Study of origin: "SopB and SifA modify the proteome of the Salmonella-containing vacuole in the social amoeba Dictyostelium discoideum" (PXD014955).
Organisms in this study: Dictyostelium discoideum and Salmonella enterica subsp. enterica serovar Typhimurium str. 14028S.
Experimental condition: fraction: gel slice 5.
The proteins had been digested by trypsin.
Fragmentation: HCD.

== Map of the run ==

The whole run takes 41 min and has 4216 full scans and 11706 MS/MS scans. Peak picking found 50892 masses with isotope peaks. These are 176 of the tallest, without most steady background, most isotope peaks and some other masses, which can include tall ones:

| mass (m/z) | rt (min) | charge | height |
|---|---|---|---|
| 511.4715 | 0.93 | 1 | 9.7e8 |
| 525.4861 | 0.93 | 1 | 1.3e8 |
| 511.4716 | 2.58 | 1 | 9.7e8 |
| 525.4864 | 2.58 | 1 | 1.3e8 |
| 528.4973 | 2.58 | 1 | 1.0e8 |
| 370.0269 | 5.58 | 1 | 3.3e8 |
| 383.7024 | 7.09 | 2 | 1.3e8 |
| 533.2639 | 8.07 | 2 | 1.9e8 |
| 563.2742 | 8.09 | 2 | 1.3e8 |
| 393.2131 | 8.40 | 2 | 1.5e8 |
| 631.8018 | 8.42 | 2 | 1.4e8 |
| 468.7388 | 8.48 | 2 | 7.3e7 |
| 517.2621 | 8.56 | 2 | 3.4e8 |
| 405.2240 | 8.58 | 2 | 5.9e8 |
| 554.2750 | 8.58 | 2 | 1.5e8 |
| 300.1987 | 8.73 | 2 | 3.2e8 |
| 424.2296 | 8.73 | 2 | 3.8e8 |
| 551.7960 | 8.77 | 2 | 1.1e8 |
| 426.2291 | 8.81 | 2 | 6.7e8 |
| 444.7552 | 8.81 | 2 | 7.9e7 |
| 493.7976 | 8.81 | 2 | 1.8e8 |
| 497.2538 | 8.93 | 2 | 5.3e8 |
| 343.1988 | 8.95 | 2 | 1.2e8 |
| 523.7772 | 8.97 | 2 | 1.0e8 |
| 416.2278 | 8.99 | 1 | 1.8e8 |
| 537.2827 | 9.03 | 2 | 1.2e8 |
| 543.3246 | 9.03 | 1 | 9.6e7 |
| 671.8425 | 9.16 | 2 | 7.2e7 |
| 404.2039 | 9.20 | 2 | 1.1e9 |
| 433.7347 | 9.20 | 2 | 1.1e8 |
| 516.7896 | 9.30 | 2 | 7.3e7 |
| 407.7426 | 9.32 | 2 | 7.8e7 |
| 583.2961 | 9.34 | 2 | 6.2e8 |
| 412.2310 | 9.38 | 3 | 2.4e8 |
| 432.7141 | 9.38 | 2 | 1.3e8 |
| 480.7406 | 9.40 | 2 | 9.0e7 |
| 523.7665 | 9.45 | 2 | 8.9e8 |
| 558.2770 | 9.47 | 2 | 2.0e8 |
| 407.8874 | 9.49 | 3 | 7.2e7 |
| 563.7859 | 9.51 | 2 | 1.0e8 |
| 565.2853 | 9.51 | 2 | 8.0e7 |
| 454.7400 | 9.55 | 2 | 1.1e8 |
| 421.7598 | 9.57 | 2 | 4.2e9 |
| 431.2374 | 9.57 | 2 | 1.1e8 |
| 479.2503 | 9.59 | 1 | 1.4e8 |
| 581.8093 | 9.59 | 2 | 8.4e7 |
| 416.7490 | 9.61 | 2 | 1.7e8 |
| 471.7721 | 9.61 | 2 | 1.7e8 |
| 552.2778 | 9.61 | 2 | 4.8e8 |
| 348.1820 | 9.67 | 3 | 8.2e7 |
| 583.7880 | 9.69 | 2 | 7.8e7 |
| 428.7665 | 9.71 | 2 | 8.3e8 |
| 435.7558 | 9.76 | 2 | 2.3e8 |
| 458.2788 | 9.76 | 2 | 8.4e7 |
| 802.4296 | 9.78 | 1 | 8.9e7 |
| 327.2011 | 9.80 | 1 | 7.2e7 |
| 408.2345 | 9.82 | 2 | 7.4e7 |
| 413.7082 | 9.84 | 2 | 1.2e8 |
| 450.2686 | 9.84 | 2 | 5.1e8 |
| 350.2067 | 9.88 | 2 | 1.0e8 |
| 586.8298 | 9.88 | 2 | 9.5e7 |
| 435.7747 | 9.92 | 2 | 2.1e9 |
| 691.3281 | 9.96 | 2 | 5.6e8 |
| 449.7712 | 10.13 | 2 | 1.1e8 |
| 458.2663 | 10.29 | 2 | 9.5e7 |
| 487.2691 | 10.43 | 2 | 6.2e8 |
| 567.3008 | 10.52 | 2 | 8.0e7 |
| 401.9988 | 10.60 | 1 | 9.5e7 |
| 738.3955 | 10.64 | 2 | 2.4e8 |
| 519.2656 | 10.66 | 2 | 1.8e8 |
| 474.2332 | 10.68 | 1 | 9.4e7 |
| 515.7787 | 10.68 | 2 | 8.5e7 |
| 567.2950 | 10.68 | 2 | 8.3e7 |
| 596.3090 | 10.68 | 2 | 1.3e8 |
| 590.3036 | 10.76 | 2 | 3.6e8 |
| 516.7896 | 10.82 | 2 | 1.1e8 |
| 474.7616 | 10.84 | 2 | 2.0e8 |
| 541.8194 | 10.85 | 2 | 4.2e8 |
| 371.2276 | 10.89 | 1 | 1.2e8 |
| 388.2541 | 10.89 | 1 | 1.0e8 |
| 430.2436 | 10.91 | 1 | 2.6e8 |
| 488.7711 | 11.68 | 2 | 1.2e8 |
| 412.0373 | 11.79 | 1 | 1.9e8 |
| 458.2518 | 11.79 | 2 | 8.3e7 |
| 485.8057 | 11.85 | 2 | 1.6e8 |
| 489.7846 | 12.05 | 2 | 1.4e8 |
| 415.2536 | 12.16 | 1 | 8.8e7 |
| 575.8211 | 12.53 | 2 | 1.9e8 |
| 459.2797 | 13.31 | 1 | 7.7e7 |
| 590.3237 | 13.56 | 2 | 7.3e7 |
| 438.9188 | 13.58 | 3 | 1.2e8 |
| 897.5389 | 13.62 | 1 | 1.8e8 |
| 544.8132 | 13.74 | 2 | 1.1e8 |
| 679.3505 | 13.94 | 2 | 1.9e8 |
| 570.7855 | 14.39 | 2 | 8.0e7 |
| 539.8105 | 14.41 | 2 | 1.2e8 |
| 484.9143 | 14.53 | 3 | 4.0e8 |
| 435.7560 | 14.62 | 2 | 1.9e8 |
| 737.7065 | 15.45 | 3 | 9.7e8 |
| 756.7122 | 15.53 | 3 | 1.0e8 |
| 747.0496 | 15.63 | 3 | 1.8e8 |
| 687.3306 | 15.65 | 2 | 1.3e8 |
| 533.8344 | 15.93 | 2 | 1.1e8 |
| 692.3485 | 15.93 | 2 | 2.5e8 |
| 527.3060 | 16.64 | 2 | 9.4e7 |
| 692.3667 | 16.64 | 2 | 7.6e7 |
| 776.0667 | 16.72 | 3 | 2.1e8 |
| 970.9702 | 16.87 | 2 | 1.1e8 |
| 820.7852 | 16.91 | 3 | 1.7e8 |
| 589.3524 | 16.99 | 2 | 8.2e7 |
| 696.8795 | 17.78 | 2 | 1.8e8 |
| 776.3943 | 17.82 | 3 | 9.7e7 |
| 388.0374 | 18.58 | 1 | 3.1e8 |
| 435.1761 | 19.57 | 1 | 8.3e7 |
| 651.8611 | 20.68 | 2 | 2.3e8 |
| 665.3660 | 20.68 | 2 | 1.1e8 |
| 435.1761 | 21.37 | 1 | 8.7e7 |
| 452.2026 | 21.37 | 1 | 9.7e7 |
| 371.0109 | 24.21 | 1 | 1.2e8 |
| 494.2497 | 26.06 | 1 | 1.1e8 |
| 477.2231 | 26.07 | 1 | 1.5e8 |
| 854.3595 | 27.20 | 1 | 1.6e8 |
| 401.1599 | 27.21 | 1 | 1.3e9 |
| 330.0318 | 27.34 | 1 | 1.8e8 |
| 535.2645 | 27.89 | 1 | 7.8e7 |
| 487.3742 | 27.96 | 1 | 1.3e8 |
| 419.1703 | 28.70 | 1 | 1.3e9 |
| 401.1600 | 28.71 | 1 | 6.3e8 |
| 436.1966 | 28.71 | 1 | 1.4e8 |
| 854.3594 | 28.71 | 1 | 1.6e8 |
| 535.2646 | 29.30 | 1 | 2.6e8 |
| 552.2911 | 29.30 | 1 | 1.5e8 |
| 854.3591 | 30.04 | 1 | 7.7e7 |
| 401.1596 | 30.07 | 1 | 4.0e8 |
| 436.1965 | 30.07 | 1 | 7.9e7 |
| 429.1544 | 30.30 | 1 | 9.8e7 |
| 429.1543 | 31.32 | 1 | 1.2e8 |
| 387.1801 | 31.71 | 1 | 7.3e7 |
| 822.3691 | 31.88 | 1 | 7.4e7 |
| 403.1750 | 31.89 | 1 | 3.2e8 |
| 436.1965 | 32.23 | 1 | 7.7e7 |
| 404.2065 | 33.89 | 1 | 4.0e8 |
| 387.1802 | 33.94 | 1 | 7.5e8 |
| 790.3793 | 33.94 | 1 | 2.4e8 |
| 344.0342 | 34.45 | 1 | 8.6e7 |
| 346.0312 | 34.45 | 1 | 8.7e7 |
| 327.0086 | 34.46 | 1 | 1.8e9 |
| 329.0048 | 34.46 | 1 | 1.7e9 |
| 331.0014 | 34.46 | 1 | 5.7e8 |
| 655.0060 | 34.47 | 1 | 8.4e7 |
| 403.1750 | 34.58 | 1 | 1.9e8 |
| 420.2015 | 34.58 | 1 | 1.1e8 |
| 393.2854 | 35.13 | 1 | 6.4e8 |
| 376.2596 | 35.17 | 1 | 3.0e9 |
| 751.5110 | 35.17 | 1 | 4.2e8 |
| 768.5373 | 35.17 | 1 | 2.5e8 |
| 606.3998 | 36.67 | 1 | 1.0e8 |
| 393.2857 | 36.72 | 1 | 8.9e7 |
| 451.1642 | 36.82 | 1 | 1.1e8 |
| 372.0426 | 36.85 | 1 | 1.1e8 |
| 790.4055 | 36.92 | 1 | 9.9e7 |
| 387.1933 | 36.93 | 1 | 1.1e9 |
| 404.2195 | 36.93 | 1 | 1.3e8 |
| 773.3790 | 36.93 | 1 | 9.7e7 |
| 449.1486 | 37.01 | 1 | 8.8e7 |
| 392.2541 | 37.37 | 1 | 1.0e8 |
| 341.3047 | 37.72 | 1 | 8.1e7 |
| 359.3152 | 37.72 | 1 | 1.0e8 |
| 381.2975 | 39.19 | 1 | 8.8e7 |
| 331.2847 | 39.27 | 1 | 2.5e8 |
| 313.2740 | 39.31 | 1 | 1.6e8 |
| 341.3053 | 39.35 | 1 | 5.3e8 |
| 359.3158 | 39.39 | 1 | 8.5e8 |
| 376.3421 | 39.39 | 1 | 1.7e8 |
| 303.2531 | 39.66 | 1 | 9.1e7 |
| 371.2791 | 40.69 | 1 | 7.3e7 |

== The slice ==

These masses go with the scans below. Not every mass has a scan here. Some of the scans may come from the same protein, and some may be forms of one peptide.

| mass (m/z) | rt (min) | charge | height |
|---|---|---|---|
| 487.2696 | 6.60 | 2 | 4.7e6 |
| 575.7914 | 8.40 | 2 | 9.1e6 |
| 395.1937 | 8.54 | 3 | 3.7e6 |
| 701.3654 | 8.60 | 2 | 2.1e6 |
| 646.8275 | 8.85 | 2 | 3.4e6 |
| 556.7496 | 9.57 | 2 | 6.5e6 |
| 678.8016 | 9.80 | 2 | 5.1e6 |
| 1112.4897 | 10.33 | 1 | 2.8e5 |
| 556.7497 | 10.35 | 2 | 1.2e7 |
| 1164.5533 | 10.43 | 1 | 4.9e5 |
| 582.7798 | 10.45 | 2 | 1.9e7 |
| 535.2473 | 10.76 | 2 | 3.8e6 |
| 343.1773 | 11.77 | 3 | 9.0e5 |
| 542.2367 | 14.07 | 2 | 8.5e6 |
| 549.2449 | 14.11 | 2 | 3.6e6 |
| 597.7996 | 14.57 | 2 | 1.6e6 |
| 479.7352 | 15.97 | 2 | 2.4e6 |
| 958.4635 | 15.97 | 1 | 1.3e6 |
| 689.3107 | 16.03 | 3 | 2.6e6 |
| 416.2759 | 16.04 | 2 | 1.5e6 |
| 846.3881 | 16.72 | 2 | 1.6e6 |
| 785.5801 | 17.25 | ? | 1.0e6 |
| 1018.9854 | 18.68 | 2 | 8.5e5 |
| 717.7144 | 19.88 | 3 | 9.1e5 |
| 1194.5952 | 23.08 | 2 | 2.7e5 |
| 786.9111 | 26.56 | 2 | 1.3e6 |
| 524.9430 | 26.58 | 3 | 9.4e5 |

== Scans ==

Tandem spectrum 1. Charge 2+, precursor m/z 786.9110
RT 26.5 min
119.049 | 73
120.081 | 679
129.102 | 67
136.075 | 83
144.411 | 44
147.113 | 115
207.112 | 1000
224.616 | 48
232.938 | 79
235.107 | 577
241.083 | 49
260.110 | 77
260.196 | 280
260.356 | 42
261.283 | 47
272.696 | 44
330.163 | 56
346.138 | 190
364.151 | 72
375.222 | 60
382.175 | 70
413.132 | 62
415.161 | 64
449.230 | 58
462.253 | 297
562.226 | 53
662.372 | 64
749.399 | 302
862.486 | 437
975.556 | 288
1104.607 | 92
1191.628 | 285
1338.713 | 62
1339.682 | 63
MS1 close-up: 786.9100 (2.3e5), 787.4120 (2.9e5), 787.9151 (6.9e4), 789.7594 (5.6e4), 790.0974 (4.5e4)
Assignments: 147.11 y1 +K, 260.20 y2 +I, 375.22 y3 +D, 462.25 y4 +S, 662.37 y6 +SI, 749.40 y7 +S, 862.49 y8 +I, 975.56 y9 +I, 1104.61 y10 +E, 1191.63 y11 +S, 1338.71 y12 +F, 235.11 b2 +SF, 382.18 b3 +F, 129.10 y1-H2O, 207.11 a2, 330.16 int SEI, 346.14 int FSE-H2O, 364.15 int FSE, 120.08 immonium F
Candidate peptides:
* SFFSEIISSISDIK - confident

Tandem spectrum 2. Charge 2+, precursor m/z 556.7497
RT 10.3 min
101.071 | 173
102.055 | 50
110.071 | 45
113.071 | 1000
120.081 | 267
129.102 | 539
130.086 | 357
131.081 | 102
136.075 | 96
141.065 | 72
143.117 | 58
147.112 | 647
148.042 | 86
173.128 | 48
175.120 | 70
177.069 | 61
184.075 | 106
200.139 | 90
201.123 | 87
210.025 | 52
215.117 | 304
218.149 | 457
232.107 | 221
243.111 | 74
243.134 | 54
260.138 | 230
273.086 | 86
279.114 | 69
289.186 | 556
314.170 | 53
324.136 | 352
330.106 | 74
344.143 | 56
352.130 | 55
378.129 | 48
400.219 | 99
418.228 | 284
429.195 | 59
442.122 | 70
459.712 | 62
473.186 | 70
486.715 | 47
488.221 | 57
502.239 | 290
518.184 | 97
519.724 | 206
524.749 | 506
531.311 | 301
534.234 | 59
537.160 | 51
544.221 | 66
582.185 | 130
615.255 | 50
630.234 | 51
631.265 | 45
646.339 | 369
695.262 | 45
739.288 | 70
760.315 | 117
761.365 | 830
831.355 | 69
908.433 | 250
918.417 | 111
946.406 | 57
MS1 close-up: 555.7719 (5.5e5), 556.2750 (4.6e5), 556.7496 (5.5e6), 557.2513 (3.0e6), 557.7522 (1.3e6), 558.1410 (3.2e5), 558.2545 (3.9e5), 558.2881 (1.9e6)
Assignments: 147.11 y1 +K, 218.15 y2 +A, 289.19 y3 +A, 418.23 y4 +E, 531.31 y5 +L, 646.34 y6 +D, 761.37 y7 +D, 908.43 y8 +F, 352.13 b2 +[Carbamidomethyl]-M[Oxidation]F, 582.19 b4 +DD, 695.26 b5 +L, 129.10 y1-H2O, 130.09 y1-NH3, 200.14 y2-H2O, 201.12 y2-NH3, 400.22 y4-H2O, 518.18 b4-CH4SO, 760.32 b6-CH4SO, 177.07 a1, 324.14 a2, 524.75 p-CH4SO 2+, 243.13 int LE, 314.17 int LEA, 344.14 int DDL, 378.13 int FDD, 429.20 int DLEA, 473.19 int DDLE, 102.06 immonium E, 120.08 immonium F
Candidate peptides:
* [Carbamidomethyl]-M[Oxidation]FDDLEAAK - probable

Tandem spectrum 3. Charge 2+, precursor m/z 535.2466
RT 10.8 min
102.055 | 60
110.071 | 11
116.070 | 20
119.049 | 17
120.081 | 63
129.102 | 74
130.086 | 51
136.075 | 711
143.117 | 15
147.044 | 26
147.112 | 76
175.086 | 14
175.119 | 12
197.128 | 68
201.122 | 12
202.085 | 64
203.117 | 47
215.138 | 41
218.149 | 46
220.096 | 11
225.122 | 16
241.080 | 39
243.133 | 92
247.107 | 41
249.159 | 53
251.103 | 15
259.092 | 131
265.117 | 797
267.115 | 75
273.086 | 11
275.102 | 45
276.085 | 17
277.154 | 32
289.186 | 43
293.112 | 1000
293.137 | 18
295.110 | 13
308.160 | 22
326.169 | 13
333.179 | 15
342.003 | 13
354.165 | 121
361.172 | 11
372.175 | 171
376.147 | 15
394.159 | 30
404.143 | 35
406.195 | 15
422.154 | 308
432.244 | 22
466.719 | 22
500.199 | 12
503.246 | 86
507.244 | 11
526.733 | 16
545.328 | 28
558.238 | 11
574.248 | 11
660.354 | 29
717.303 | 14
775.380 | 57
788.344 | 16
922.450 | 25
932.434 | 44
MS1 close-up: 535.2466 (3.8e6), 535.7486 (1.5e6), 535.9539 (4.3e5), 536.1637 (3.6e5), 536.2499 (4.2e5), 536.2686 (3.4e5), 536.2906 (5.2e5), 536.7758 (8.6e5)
Assignments: 147.11 y1 +K, 218.15 y2 +A, 289.19 y3 +A, 432.24 y4 +E[Methyl], 545.33 y5 +L, 660.35 y6 +D, 775.38 y7 +D, 922.45 y8 +F, 295.11 b2 +M[Oxidation]F, 129.10 y1-H2O, 130.09 y1-NH3, 201.12 y2-NH3, 574.25 b5-CH4SO, 717.30 b6-CH4SO, 788.34 b7-CH4SO, 267.12 a2, 503.25 p-CH4SO 2+, 526.73 p-NH3 2+, 120.08 immonium F
Candidate peptides:
* M[Oxidation]FDDLE[Methyl]AAK - possible

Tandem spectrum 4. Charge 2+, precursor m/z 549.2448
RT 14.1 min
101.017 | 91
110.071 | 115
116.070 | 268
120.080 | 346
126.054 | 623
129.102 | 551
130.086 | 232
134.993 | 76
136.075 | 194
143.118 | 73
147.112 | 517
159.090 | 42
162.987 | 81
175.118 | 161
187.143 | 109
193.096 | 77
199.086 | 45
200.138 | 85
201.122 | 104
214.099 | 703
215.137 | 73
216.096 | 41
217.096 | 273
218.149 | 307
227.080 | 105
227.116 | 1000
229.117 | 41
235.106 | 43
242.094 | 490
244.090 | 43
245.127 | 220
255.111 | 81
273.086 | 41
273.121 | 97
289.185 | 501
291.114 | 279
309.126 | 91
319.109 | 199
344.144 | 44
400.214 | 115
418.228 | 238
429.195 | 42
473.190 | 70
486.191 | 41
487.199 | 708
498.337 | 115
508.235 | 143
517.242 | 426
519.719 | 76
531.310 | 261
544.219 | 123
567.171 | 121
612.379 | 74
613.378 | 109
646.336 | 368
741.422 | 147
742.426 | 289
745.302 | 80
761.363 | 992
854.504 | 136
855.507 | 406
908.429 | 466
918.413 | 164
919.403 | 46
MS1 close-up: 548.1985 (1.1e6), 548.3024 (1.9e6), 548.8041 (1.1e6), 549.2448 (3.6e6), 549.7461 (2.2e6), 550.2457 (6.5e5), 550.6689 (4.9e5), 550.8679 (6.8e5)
Against scan 2, the neutral mass is about 15.01 Da lighter. Recurring here: scan 2's y1, y2, y3, y4, y5, y6, y7 and y8. Moved by the same mass: that scan's b4 to 567.17.
Assignments: 147.11 y1 +K, 218.15 y2 +A, 289.19 y3 +A, 418.23 y4 +E, 531.31 y5 +L, 646.34 y6 +D, 761.36 y7 +D, 908.43 y8 +F, 567.17 b4, 129.10 y1-H2O, 130.09 y1-NH3, 200.14 y2-H2O, 201.12 y2-NH3, 400.21 y4-H2O, 273.12 b2-CH4SO, 319.11 b2-H2O, 745.30 b6-CH4SO, 309.13 a2, 517.24 p-CH4SO 2+, 344.14 int DDL, 429.20 int DLEA, 120.08 immonium F
Candidate peptides:
* [Acetyl]-M[Oxidation]FDDLEAAK - probable

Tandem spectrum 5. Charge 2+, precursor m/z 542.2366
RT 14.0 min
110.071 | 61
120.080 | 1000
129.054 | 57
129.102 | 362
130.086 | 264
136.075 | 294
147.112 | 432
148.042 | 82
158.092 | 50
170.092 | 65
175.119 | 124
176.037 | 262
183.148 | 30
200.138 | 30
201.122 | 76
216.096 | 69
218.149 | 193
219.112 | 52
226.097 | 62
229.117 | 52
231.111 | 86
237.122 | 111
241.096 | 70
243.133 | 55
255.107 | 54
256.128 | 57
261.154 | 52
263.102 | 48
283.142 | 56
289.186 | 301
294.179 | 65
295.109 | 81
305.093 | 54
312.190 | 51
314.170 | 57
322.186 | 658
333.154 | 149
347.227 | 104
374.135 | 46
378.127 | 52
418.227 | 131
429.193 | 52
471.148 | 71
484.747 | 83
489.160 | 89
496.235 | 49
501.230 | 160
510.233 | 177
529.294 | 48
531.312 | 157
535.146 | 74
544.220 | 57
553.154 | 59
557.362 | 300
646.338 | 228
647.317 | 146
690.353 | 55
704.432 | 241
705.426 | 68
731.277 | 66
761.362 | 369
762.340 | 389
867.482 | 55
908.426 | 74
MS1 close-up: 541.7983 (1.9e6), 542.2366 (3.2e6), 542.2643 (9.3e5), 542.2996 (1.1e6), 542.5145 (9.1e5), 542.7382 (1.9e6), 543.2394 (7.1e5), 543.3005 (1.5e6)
Compared with scan 2, the neutral mass is about 29.03 Da lighter. The peaks in common include scan 2's y1, y2, y3, y4, y5, y6, y7 and y8. Moved by the same mass: that scan's b4 to 553.15.
Assignments: 147.11 y1 +K, 218.15 y2 +A, 289.19 y3 +A, 418.23 y4 +E, 531.31 y5 +L, 646.34 y6 +D, 761.36 y7 +D, 908.43 y8 +F, 176.04 b1 +[Formyl]-M[Oxidation], 553.15 b4 +FDD, 129.10 y1-H2O, 130.09 y1-NH3, 200.14 y2-H2O, 201.12 y2-NH3, 305.09 b2-H2O, 374.14 b3-CH4SO, 489.16 b4-CH4SO, 535.15 b4-H2O, 148.04 a1, 295.11 a2, 510.23 p-CH4SO 2+, 229.12 int DL, 243.13 int LE, 263.10 int FD, 314.17 int LEA, 378.13 int FDD, 429.19 int DLEA, 120.08 immonium F
Candidate peptides:
* [Formyl]-M[Oxidation]FDDLEAAK - probable

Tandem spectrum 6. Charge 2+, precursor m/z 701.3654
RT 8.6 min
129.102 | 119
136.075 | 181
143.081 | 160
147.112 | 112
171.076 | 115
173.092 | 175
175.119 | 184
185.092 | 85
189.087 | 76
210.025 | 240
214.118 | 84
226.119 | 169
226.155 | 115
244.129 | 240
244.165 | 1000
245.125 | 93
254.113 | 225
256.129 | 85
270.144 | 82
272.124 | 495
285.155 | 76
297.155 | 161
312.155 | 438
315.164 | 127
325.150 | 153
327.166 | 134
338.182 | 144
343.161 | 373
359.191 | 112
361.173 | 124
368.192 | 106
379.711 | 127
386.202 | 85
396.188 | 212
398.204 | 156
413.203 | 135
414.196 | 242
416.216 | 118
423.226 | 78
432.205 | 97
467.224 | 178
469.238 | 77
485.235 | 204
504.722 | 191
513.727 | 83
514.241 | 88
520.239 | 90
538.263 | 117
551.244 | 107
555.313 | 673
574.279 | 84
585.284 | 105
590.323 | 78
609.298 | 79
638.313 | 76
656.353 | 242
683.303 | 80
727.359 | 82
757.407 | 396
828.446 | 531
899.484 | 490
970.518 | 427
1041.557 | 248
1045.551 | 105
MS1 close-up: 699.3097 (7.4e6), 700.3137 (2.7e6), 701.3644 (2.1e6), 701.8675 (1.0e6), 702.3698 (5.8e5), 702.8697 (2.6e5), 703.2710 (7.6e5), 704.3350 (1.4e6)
Assignments: 147.11 y1 +K, 244.17 y2 +P, 359.19 y3 +D, 555.31 y5 +PV, 757.41 y7 +TT, 828.45 y8 +A, 899.48 y9 +A, 970.52 y10 +A, 1041.56 y11 +A, 189.09 b2 +ST, 361.17 b4 +TA, 432.21 b5 +A, 574.28 b7 +AA, 129.10 y1-H2O, 226.16 y2-H2O, 171.08 b2-H2O, 272.12 b3-H2O, 343.16 b4-H2O, 414.20 b5-H2O, 485.24 b6-H2O, 143.08 int AA, 173.09 int TA, 214.12 int AAA, 226.12 int TAA-H2O, 244.13 int TAA, 285.16 int AAAA, 312.16 int PVD, 315.16 int TAAA, 413.20 int TPVD
Candidate peptides:
* STTAAAAATTPVDPK - confident

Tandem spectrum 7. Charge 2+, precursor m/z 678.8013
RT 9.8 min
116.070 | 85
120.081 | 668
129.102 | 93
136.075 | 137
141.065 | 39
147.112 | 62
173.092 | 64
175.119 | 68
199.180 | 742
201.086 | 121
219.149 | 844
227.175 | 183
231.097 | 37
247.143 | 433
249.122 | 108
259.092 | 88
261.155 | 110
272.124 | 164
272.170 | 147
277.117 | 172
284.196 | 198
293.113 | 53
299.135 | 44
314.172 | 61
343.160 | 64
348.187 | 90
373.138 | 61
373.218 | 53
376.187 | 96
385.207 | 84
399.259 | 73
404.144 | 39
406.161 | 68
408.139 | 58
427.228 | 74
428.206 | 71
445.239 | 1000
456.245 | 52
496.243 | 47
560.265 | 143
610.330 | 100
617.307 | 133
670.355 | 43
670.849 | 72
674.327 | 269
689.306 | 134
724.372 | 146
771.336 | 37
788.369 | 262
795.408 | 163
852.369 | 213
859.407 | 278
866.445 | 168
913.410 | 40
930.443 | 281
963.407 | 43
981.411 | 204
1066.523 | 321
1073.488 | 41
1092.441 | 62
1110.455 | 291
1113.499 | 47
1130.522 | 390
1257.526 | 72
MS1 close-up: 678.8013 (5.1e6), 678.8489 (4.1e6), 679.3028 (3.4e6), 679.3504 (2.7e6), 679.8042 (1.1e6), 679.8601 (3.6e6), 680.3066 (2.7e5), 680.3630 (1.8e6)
Assignments: 147.11 y1 +K, 261.16 y2 +N, 348.19 y3 +S, 445.24 y4 +P, 560.27 y5 +D, 689.31 y6 +E, 852.37 y7 +Y, 981.41 y8 +E, 1110.46 y9 +E, 1257.53 y10 +F, 247.14 b2 +VF, 376.19 b3 +E, 129.10 y1-H2O, 427.23 y4-H2O, 272.12 y5-NH3 2+, 963.41 y8-H2O, 1092.44 y9-H2O, 219.15 a2, 231.10 int EE-CO, 249.12 int FE-CO, 259.09 int EE, 277.12 int FE, 293.11 int EY, 299.14 int PSN, 406.16 int FEE, 408.14 int YED, 120.08 immonium F, 136.08 immonium Y
Candidate peptides:
* VFEEYEDPSNK - confident

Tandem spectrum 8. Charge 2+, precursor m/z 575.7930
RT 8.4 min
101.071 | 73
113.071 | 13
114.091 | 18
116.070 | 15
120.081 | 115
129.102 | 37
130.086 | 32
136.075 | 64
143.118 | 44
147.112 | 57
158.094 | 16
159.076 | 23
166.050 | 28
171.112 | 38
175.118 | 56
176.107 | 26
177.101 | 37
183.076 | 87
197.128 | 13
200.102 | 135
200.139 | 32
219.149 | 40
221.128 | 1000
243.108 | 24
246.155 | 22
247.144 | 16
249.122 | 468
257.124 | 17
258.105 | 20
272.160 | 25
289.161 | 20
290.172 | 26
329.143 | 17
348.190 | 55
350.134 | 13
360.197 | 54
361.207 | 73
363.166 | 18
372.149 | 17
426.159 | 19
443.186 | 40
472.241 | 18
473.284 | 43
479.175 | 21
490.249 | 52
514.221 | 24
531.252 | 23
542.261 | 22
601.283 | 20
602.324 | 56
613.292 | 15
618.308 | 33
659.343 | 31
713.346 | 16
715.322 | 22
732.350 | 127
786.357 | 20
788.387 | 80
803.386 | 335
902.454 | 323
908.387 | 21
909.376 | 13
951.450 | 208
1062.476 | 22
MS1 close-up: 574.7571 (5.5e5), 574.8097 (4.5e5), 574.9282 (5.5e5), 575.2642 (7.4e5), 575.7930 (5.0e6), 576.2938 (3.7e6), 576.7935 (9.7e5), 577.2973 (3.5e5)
Assignments: 147.11 y1 +K, 290.17 y2 +E[Methyl], 361.21 y3 +A, 490.25 y4 +E, 618.31 y5 +Q, 732.35 y6 +N, 803.39 y7 +A, 902.45 y8 +V, 249.12 b2 +TF, 348.19 b3 +V, 129.10 y1-H2O, 130.09 y1-NH3, 272.16 y2-H2O, 472.24 y4-H2O, 601.28 y5-NH3, 715.32 y6-NH3, 786.36 y7-NH3, 221.13 a2, 143.12 int VA-CO, 171.11 int VA, 219.15 int FV-CO, 243.11 int NQ, 247.14 int FV, 258.11 int QE, 329.14 int QEA, 372.15 int NQE, 443.19 int ANQE, 101.07 immonium Q, 120.08 immonium F
Candidate peptides:
* TFVANQEAE[Methyl]K - probable

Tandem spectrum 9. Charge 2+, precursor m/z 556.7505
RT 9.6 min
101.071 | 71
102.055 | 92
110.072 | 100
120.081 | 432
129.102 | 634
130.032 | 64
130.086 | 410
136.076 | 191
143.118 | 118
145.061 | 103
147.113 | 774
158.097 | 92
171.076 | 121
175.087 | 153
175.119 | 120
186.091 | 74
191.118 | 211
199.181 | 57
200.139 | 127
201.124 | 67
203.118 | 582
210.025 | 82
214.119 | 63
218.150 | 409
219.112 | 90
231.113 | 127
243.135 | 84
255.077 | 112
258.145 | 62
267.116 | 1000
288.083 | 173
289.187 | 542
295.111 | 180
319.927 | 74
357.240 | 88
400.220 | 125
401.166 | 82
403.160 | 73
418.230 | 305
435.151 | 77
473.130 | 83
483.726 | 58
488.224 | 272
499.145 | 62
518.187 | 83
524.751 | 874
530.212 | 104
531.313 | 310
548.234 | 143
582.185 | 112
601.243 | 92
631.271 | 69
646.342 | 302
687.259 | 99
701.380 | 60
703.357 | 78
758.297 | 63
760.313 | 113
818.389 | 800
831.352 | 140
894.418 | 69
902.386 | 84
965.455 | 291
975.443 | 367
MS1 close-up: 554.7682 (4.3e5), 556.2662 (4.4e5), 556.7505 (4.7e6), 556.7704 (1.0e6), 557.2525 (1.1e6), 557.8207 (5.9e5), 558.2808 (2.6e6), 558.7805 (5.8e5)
The same precursor as scan 2. A modification may sit on another residue here, which would move the fragments between the two sites. Shared peaks include scan 2's b4, y1, y2, y3, y4, y5 and y6.
Assignments: 147.11 y1 +K, 218.15 y2 +A, 289.19 y3 +A, 418.23 y4 +E, 531.31 y5 +L, 646.34 y6 +D, 818.39 y7 +D[Carbamidomethyl], 965.46 y8 +F, 295.11 b2 +M[Oxidation]F, 582.19 b4 +D[Carbamidomethyl]D, 129.10 y1-H2O, 130.09 y1-NH3, 200.14 y2-H2O, 201.12 y2-NH3, 400.22 y4-H2O, 231.11 b2-CH4SO, 403.16 b3-CH4SO, 518.19 b4-CH4SO, 631.27 b5-CH4SO, 760.31 b6-CH4SO, 831.35 b7-CH4SO, 902.39 b8-CH4SO, 267.12 a2, 524.75 p-CH4SO 2+, 548.23 p-NH3 2+, 243.14 int LE, 288.08 int D[Carbamidomethyl]D, 401.17 int D[Carbamidomethyl]DL, 435.15 int FD[Carbamidomethyl]D, 530.21 int D[Carbamidomethyl]DLE, 102.06 immonium E, 120.08 immonium F
Candidate peptides:
* M[Oxidation]FD[Carbamidomethyl]DLEAAK - possible
* M[Oxidation]FDD[Carbamidomethyl]LEAAK - unlikely
The site of the modification is ambiguous.

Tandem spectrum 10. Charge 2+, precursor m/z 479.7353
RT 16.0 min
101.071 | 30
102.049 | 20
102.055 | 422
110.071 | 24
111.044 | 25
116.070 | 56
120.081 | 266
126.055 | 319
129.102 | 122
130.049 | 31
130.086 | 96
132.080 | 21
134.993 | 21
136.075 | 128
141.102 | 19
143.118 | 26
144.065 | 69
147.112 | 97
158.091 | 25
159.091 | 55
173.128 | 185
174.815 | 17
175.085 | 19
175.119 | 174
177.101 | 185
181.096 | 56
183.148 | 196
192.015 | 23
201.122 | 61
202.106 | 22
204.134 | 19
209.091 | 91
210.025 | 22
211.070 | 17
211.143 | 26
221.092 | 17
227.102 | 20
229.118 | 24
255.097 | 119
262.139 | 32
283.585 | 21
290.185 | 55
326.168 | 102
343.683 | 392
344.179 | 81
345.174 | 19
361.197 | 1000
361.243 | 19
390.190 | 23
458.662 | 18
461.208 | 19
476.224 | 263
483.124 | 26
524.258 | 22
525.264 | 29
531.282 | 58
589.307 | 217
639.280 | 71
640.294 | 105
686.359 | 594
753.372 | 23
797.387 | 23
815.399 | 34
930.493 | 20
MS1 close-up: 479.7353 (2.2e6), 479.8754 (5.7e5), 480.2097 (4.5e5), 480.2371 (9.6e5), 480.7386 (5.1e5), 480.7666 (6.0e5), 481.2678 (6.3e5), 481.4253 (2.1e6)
Assignments: 175.12 y1 +R, 361.20 y2 +W, 476.22 y3 +D, 589.31 y4 +L, 686.36 y5 +P, 343.68 y5 2+, 815.40 y6 +E, 144.07 b1 +[Acetyl]-T, 158.09 y1-NH3, 797.39 y6-H2O, 255.10 b2-H2O, 116.07 a1, 183.15 int PL-CO, 201.12 int LD-CO, 209.09 int EP-H2O, 211.14 int PL, 227.10 int EP, 229.12 int LD, 326.17 int PLD, 102.06 immonium E, 159.09 immonium W
Candidate peptides:
* [Acetyl]-TEPLDWR - confident

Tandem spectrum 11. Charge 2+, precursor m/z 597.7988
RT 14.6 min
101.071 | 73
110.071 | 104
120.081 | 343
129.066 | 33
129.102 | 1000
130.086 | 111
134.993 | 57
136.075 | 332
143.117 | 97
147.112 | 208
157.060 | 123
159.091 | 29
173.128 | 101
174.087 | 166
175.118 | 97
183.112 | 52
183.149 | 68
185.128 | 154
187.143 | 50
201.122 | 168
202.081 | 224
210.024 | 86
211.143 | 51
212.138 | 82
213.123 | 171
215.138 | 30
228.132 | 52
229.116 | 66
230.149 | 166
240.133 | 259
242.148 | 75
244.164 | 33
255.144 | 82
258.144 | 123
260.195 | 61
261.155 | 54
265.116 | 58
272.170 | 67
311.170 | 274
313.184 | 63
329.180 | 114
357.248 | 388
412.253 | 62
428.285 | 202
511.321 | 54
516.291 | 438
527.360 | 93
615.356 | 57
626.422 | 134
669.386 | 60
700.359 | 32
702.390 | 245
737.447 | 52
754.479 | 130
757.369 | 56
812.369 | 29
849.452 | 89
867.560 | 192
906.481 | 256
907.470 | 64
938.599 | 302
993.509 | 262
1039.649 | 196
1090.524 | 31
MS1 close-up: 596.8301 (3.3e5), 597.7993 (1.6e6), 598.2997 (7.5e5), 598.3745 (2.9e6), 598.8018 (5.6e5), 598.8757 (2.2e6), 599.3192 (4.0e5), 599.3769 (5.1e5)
Assignments: 175.12 y1 +R, 272.17 y2 +P, 516.29 y4 +PF, 615.36 y5 +V, 702.39 y6 +S, 849.45 y7 +F, 906.48 y8 +G, 993.51 y9 +S, 202.08 b2 +NS, 255.14 y2-NH3, 174.09 a2, 120.08 immonium F
Candidate peptides:
* NSSGFSVPFPR - confident

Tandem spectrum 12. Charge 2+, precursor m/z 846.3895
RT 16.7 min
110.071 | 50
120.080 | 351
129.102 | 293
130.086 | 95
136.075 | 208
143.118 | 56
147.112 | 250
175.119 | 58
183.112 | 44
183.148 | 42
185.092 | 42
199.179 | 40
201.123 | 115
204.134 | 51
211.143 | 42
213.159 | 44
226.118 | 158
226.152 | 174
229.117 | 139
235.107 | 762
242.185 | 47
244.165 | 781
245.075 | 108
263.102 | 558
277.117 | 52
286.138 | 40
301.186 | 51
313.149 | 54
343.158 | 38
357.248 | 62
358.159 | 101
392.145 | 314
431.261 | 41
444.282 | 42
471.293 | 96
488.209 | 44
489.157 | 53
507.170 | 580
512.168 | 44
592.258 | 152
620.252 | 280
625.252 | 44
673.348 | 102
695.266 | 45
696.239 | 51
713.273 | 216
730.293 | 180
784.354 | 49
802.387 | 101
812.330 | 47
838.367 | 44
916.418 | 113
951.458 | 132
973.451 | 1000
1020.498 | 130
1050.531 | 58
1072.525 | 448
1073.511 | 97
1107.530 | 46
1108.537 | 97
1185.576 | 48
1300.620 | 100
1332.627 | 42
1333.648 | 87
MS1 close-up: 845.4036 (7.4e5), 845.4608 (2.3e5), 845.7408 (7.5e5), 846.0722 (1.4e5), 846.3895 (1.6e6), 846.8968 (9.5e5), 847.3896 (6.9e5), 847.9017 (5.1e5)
Assignments: 147.11 y1 +K, 244.17 y2 +P, 357.25 y3 +I, 471.29 y4 +N, 673.35 y6 +SD, 802.39 y7 +E, 973.45 y9 +GN, 1072.53 y10 +V, 1300.62 y12 +DL, 263.10 b2 +DF, 392.15 b3 +E, 507.17 b4 +D, 620.25 b5 +L, 129.10 y1-H2O, 130.09 y1-NH3, 226.15 y2-H2O, 489.16 b4-H2O, 235.11 a2, 592.26 a5, 183.15 int IP-CO, 201.12 int DL-CO, 211.14 int IP, 213.16 int LV, 229.12 int DL, 245.08 int ED, 277.12 int FE, 343.16 int DNI, 358.16 int EDL, 120.08 immonium F
Candidate peptides:
* DFEDLVGNESDNIPK - confident

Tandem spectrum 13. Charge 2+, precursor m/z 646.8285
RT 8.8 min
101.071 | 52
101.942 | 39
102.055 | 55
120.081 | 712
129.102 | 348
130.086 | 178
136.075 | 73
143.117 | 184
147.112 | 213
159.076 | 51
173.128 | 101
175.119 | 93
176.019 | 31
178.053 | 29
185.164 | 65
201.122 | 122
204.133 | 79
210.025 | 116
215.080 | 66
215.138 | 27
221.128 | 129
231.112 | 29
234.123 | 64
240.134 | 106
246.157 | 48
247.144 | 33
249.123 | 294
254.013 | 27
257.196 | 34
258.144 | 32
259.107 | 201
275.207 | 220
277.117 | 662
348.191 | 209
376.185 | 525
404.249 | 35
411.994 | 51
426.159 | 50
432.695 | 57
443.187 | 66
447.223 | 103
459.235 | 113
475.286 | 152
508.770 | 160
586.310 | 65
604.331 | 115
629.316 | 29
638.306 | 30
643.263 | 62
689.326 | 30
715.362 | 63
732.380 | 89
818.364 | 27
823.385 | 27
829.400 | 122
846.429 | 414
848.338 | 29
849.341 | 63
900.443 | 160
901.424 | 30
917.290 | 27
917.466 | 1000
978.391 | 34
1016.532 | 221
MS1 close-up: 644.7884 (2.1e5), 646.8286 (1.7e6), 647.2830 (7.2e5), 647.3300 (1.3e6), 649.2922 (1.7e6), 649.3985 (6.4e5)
Assignments: 147.11 y1 +K, 275.21 y2 +K, 404.25 y3 +E, 475.29 y4 +A, 604.33 y5 +E, 732.38 y6 +Q, 846.43 y7 +N, 917.47 y8 +A, 459.24 y8 2+, 1016.53 y9 +V, 508.77 y9 2+, 277.12 b2 +[Formyl]-TF, 376.19 b3 +V, 447.22 b4 +A, 689.33 b6 +NQ, 818.36 b7 +E, 129.10 y1-H2O, 130.09 y1-NH3, 257.20 y2-H2O, 715.36 y6-NH3, 829.40 y7-NH3, 900.44 y8-NH3, 259.11 b2-H2O, 102.06 a1, 249.12 a2, 348.19 a3, 638.31 p-NH3 2+, 240.13 int EK-H2O, 247.14 int FV, 258.14 int EK, 443.19 int ANQE, 101.07 immonium Q, 120.08 immonium F
Candidate peptides:
* [Formyl]-TFVANQEAEKK - probable

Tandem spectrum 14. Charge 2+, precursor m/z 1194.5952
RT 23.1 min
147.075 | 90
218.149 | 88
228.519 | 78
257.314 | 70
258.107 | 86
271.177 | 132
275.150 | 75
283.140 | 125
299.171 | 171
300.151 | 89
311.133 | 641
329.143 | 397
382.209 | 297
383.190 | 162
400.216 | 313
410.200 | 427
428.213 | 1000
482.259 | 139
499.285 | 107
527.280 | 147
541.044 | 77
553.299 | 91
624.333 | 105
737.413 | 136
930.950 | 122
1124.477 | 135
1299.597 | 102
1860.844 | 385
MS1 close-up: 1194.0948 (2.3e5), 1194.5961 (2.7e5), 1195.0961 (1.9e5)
Assignments: 218.15 y2 +AK, 482.26 y4 +TY, 553.30 y5 +A, 737.41 y7 +IA, 930.95 y17 2+, 258.11 b3 +EAG, 329.14 b4 +A, 428.21 b5 +V, 527.28 b6 +V, 624.33 b7 +P, 311.13 b4-H2O, 410.20 b5-H2O, 400.22 a5, 499.29 a6, 299.17 int AGAV
Candidate peptides:
* EAGAVVPTSFEDFSNVIAATYAK selected as M+1 - probable

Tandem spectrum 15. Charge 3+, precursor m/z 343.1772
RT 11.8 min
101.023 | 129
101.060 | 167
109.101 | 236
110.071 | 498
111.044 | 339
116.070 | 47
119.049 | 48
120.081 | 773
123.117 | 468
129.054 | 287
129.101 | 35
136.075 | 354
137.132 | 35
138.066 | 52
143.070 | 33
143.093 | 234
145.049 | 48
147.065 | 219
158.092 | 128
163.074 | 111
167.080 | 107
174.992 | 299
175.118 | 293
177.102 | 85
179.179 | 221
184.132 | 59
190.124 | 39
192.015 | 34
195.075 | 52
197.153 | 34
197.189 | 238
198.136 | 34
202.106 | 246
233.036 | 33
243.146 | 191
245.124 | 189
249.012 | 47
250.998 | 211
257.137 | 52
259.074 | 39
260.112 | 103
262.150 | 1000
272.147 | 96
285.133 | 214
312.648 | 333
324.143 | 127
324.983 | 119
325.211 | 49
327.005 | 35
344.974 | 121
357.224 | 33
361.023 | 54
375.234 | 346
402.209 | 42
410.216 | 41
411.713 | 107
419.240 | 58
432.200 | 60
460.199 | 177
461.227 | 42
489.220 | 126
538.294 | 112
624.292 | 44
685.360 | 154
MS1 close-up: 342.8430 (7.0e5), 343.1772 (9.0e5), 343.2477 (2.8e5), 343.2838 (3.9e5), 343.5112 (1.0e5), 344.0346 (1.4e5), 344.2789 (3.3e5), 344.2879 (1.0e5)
Assignments: 175.12 y1 +R, 262.15 y2 +S, 375.23 y3 +I, 538.29 y4 +Y, 685.36 y5 +F, 411.71 y6 2+ +H, 489.22 b4, 158.09 y1-NH3, 245.12 y2-NH3, 357.22 y3-H2O, 324.14 b3-H2O, 177.10 a2, 461.23 a4, 257.14 int FH-CO, 285.13 int FH, 432.20 int FHF, 110.07 immonium H, 120.08 immonium F, 136.08 immonium Y
Candidate peptides:
* GFHFYISR selected as M+1 - confident

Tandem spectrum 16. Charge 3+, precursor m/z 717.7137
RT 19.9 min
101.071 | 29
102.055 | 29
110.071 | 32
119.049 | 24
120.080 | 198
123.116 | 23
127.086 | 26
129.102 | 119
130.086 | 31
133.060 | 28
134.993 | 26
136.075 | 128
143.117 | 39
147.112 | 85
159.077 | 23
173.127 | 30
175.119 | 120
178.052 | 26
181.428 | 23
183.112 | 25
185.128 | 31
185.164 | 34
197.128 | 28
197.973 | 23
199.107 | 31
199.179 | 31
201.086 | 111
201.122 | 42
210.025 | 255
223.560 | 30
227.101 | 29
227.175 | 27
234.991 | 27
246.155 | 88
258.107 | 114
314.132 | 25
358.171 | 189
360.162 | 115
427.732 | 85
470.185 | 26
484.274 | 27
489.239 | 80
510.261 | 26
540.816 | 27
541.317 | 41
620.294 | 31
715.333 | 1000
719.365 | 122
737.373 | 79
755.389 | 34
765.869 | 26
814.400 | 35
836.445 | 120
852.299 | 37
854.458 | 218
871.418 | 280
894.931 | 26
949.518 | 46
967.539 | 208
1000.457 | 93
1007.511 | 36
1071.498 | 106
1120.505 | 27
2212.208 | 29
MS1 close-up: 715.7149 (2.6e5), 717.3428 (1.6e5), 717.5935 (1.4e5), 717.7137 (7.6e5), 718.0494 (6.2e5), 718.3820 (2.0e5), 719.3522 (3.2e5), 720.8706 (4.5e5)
Assignments: 175.12 y1 +R, 246.16 y2 +A, 489.24 y4 +NE, 715.33 y6 +PE, 358.17 y6 2+, 814.40 y7 +V, 871.42 y8 +G, 1000.46 y9 +E, 1071.50 y10 +A, 227.10 b2 +EP, 314.13 b3 +S, 755.39 b7, 854.46 b8 +V, 967.54 b9 +I, 737.37 b7-H2O, 836.45 b8-H2O, 102.06 a1, 199.11 a2, 173.13 int SI-CO, 183.11 int SI-H2O, 185.13 int IA, 197.13 int VP, 199.18 int II-CO, 201.09 int AE, 201.12 int SI, 227.18 int II, 258.11 int AEG, 470.19 int PENE, 101.07 immonium Q
Candidate peptides:
* EPSIQTVVIIAEGVPENEAR - confident

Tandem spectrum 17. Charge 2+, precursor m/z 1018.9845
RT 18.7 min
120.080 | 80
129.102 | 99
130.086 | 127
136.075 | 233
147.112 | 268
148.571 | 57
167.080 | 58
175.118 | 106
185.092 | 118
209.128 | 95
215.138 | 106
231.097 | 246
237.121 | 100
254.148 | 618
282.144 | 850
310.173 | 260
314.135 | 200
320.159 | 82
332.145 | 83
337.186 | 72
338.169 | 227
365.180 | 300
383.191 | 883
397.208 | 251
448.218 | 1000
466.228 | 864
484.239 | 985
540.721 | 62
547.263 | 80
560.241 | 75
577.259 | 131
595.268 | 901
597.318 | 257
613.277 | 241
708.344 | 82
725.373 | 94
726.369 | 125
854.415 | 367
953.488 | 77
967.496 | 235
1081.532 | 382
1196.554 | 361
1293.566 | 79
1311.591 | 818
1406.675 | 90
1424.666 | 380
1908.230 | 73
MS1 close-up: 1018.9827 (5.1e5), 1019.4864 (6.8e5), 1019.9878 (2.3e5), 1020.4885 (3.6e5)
Assignments: no assignments
Candidate peptides: no peptide assigned

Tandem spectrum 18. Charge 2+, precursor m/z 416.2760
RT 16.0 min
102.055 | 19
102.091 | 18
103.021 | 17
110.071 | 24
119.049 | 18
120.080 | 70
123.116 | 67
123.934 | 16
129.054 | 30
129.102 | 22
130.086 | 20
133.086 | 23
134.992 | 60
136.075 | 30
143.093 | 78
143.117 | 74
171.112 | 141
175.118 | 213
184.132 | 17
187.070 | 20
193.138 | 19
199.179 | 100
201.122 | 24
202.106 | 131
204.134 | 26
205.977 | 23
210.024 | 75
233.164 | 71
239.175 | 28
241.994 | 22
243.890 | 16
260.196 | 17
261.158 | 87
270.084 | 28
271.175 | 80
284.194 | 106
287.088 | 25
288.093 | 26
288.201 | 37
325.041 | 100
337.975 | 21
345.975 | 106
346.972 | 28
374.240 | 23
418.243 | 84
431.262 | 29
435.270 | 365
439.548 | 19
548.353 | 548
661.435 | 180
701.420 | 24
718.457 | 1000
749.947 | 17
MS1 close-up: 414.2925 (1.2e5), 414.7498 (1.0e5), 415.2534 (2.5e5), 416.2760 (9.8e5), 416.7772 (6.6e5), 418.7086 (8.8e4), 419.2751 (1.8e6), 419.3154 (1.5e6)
Assignments: 175.12 y1 +R, 288.20 y2 +I, 435.27 y3 +F, 548.35 y4 +I, 661.44 y5 +I, 718.46 y6 +G, 171.11 b2 +IG, 284.19 b3 +I, 271.18 y2-NH3, 418.24 y3-NH3, 143.12 a2, 233.16 int IF-CO, 261.16 int IF, 374.24 int IIF, 431.26 int GIIF, 120.08 immonium F
Candidate peptides:
* IGIIFIR - confident

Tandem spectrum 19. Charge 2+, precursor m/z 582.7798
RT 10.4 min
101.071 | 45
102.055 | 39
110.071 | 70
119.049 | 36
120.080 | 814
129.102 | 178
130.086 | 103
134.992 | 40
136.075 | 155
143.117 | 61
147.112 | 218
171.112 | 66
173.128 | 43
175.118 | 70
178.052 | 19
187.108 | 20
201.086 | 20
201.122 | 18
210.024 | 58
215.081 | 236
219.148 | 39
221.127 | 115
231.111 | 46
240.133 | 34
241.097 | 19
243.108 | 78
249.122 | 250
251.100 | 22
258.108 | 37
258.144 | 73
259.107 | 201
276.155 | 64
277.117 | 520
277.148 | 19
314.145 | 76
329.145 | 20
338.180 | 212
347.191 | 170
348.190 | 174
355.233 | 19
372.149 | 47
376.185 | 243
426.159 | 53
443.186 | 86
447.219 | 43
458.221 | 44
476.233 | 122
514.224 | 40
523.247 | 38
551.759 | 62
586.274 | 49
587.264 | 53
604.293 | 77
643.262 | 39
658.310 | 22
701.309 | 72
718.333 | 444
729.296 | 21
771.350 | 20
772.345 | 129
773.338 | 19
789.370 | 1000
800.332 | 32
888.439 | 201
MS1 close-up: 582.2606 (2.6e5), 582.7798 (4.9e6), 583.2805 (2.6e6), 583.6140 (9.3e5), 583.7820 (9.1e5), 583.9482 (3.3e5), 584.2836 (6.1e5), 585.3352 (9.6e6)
Relative to scan 13, the neutral mass is about 128.10 Da lighter. Shared peaks include that scan's b2, b3, b4 and y1. Shifted by that mass: scan 13's y3 to 276.16 (y2 here), y4 to 347.19 (y3 here), y5 to 476.23 (y4 here), y6 to 604.29 (y5 here), y7 to 718.33 (y6 here).
Assignments: 147.11 y1 +K, 276.16 y2 +E, 347.19 y3 +A, 476.23 y4 +E, 604.29 y5 +Q, 718.33 y6 +N, 789.37 y7 +A, 888.44 y8 +V, 277.12 b2 +[Formyl]-TF, 376.19 b3 +V, 447.22 b4 +A, 129.10 y1-H2O, 130.09 y1-NH3, 258.14 y2-H2O, 458.22 y4-H2O, 587.26 y5-NH3, 701.31 y6-NH3, 772.35 y7-NH3, 259.11 b2-H2O, 102.06 a1, 249.12 a2, 348.19 a3, 143.12 int VA-CO, 171.11 int VA, 201.09 int EA, 243.11 int NQ, 258.11 int QE, 314.15 int ANQ, 329.15 int QEA, 372.15 int NQE, 443.19 int ANQE, 101.07 immonium Q, 120.08 immonium F
Candidate peptides:
* [Formyl]-TFVANQEAEK - probable

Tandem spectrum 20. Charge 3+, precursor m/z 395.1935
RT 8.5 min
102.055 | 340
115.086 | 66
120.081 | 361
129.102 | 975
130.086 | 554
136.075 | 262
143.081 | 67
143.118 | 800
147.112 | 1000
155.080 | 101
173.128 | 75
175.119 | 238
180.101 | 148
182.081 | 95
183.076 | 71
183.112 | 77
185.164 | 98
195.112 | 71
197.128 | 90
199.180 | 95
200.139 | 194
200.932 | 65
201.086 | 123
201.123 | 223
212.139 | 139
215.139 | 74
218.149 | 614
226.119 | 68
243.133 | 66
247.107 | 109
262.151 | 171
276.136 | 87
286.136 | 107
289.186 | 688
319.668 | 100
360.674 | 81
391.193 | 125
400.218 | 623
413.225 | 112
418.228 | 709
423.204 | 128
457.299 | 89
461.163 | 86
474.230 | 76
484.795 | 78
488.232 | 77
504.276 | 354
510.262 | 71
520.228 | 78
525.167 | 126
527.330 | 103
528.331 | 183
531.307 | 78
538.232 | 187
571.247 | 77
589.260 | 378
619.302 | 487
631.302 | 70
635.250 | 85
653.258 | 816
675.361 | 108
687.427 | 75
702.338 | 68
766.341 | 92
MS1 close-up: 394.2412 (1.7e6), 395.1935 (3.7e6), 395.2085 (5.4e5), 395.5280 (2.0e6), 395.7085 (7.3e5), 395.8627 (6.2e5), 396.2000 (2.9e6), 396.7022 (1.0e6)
Compared with scan 2, this peptide measures about 71.07 Da heavier. Shared peaks include scan 2's y1, y2, y3, y4 and y5. Shifted by that mass: scan 2's b2 to 423.20 (b3 here), b4 to 653.26 (b5 here), b5 to 766.34 (b6 here).
Assignments: 147.11 y1 +K, 218.15 y2 +A, 289.19 y3 +A, 418.23 y4 +E, 531.31 y5 +L, 276.14 b2 +KM[Oxidation], 423.20 b3 +F, 538.23 b4 +D, 653.26 b5 +D, 766.34 b6 +L, 129.10 y1-H2O, 130.09 y1-NH3, 200.14 y2-H2O, 201.12 y2-NH3, 400.22 y4-H2O, 212.14 b2-CH4SO, 474.23 b4-CH4SO, 589.26 b5-CH4SO, 635.25 b5-H2O, 115.09 int AA-CO, 143.08 int AA, 183.08 int EA-H2O, 201.09 int EA, 215.14 int LE-CO, 243.13 int LE, 525.17 int M[Oxidation]FDD, 102.06 immonium E, 120.08 immonium F
Candidate peptides:
* KM[Oxidation]FDDLEAAK - confident

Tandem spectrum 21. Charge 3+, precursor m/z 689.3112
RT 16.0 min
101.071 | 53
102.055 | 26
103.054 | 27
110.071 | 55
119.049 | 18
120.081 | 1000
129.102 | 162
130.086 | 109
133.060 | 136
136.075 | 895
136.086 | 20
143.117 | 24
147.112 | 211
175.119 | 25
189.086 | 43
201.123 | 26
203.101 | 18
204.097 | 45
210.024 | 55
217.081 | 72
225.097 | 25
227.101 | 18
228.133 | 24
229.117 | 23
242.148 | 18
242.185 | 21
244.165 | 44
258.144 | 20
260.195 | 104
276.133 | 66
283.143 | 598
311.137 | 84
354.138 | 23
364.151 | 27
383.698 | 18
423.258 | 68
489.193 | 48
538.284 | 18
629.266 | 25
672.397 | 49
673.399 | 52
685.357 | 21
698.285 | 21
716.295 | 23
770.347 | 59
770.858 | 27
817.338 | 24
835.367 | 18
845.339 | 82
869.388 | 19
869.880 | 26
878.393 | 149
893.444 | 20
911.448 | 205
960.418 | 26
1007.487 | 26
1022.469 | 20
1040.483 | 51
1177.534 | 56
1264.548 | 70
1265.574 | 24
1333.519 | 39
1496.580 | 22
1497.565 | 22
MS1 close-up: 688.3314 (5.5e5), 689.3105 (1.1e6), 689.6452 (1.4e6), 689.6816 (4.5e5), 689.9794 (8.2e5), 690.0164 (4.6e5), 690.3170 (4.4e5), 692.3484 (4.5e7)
Assignments: 147.11 y1 +K, 260.20 y2 +L, 423.26 y3 +Y, 538.28 y4 +D, 685.36 y5 +F, 911.45 y7 +PE, 1040.48 y8 +E, 878.39 y14 2+, 311.14 b2 +FY, 129.10 y1-H2O, 130.09 y1-NH3, 242.19 y2-H2O, 893.44 y7-H2O, 1022.47 y8-H2O, 869.39 y14-H2O 2+, 869.88 y14-NH3 2+, 283.14 a2, 189.09 int SE-CO, 217.08 int SE, 225.10 int SH, 227.10 int EP, 276.13 int FQ, 354.14 int SHE, 364.15 int SEF, 489.19 int PEFD, 101.07 immonium Q, 102.06 immonium E, 110.07 immonium H, 120.08 immonium F, 136.08 immonium Y
Candidate peptides:
* FYSEFQSHEPEFDYLK - confident

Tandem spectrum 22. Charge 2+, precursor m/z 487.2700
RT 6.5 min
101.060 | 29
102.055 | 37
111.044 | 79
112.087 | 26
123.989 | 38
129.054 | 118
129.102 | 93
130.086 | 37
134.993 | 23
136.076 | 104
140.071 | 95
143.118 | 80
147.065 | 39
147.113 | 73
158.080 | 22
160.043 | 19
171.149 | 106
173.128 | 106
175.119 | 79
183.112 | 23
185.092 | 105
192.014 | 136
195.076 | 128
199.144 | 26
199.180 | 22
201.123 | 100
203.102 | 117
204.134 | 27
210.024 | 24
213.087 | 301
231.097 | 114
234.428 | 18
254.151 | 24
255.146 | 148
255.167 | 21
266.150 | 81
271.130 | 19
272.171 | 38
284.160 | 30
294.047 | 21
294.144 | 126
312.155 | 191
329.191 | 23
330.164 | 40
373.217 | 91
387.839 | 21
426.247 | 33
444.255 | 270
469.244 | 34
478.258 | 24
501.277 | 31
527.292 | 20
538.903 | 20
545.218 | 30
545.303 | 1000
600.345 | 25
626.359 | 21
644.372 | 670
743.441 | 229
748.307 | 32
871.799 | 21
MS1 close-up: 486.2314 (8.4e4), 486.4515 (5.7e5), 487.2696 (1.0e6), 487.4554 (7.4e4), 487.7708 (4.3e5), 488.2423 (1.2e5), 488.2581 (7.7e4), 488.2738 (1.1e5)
Assignments: 175.12 y1 +R, 272.17 y2 +P, 373.22 y3 +T, 444.26 y4 +A, 545.30 y5 +T, 644.37 y6 +V, 743.44 y7 +V, 231.10 b2 +ET, 330.16 b3 +V, 255.15 y2-NH3, 426.25 y4-H2O, 527.29 y5-H2O, 626.36 y6-H2O, 213.09 b2-H2O, 312.16 b3-H2O, 102.06 a1, 203.10 a2, 478.26 p-H2O 2+, 171.15 int VV-CO, 173.13 int TV-CO, 183.11 int TV-H2O, 199.14 int VV, 201.12 int TV, 112.09 immonium R-NH3
Candidate peptides:
* ETVVTATPR - confident

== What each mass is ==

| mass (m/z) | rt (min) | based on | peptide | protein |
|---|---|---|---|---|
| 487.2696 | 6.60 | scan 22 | ETVVTATPR | phr2aB |
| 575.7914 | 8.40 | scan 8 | TFVANQEAE[Methyl]K | crtA |
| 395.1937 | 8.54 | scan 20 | KM[Oxidation]FDDLEAAK | crtA |
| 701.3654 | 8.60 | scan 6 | STTAAAAATTPVDPK | DDB_G0289415 |
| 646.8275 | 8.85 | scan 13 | [Formyl]-TFVANQEAEKK | crtA |
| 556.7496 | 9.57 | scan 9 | M[Oxidation]FD[Carbamidomethyl]DLEAAK (uncertain) | crtA, if the peptide is right |
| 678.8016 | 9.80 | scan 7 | VFEEYEDPSNK | phr2aB |
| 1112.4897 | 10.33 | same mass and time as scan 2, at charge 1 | [Carbamidomethyl]-M[Oxidation]FDDLEAAK | crtA |
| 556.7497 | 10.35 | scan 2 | [Carbamidomethyl]-M[Oxidation]FDDLEAAK | crtA |
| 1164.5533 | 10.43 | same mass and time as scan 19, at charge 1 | [Formyl]-TFVANQEAEK | crtA |
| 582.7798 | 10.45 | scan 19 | [Formyl]-TFVANQEAEK | crtA |
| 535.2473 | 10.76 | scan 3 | M[Oxidation]FDDLE[Methyl]AAK (only a guess) | crtA, if the peptide is right |
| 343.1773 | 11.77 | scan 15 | GFHFYISR selected as M+1 | DDB_G0289415 |
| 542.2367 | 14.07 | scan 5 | [Formyl]-M[Oxidation]FDDLEAAK | crtA |
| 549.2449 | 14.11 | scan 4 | [Acetyl]-M[Oxidation]FDDLEAAK | crtA |
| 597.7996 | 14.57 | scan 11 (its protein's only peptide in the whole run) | NSSGFSVPFPR | Enoyl-CoA hydratase/isomerase domain-containing protein (Q55D79) (rests on one peptide) |
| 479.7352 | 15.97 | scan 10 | [Acetyl]-TEPLDWR | phr2aB |
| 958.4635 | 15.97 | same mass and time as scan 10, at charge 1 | [Acetyl]-TEPLDWR | phr2aB |
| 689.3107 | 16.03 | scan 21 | FYSEFQSHEPEFDYLK | phr2aB |
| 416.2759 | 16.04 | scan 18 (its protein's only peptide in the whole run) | IGIIFIR | aatB (rests on one peptide) |
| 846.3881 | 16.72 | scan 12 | DFEDLVGNESDNIPK | DDB_G0289415 |
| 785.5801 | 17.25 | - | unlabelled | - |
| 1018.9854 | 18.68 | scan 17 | unlabelled | - |
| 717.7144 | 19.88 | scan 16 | EPSIQTVVIIAEGVPENEAR | acly |
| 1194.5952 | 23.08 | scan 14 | EAGAVVPTSFEDFSNVIAATYAK selected as M+1 | acly |
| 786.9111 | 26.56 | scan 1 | SFFSEIISSISDIK | phr2aB |
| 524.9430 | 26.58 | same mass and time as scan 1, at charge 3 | SFFSEIISSISDIK | phr2aB |

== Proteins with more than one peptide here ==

- Scans 1, 7, 10, 21 and 22: 5 peptides of Serine/threonine-protein phosphatase 2A regulatory subunit phr2AB (phr2aB, Q54Q99). These scans cover residues 2-8, 70-85, 192-200 and 299-323 of its 483 residues.
- Scans 2, 4, 5, 8, 13, 19 and 20: 4 peptides of Calreticulin (crtA, Q23858). These scans cover residues 347-366 of its 424 residues. Scans 3 and 9 may belong here too.
- Scans 6, 12 and 15: 3 peptides of Pescadillo homolog (DDB_G0289415, Q54HJ2). These scans cover residues 280-294, 335-349 and 359-366 of its 678 residues.
- Scans 14 and 16: 2 peptides of Probable ATP-citrate synthase (acly, Q54YA0). These scans cover residues 115-134 and 308-330 of its 622 residues.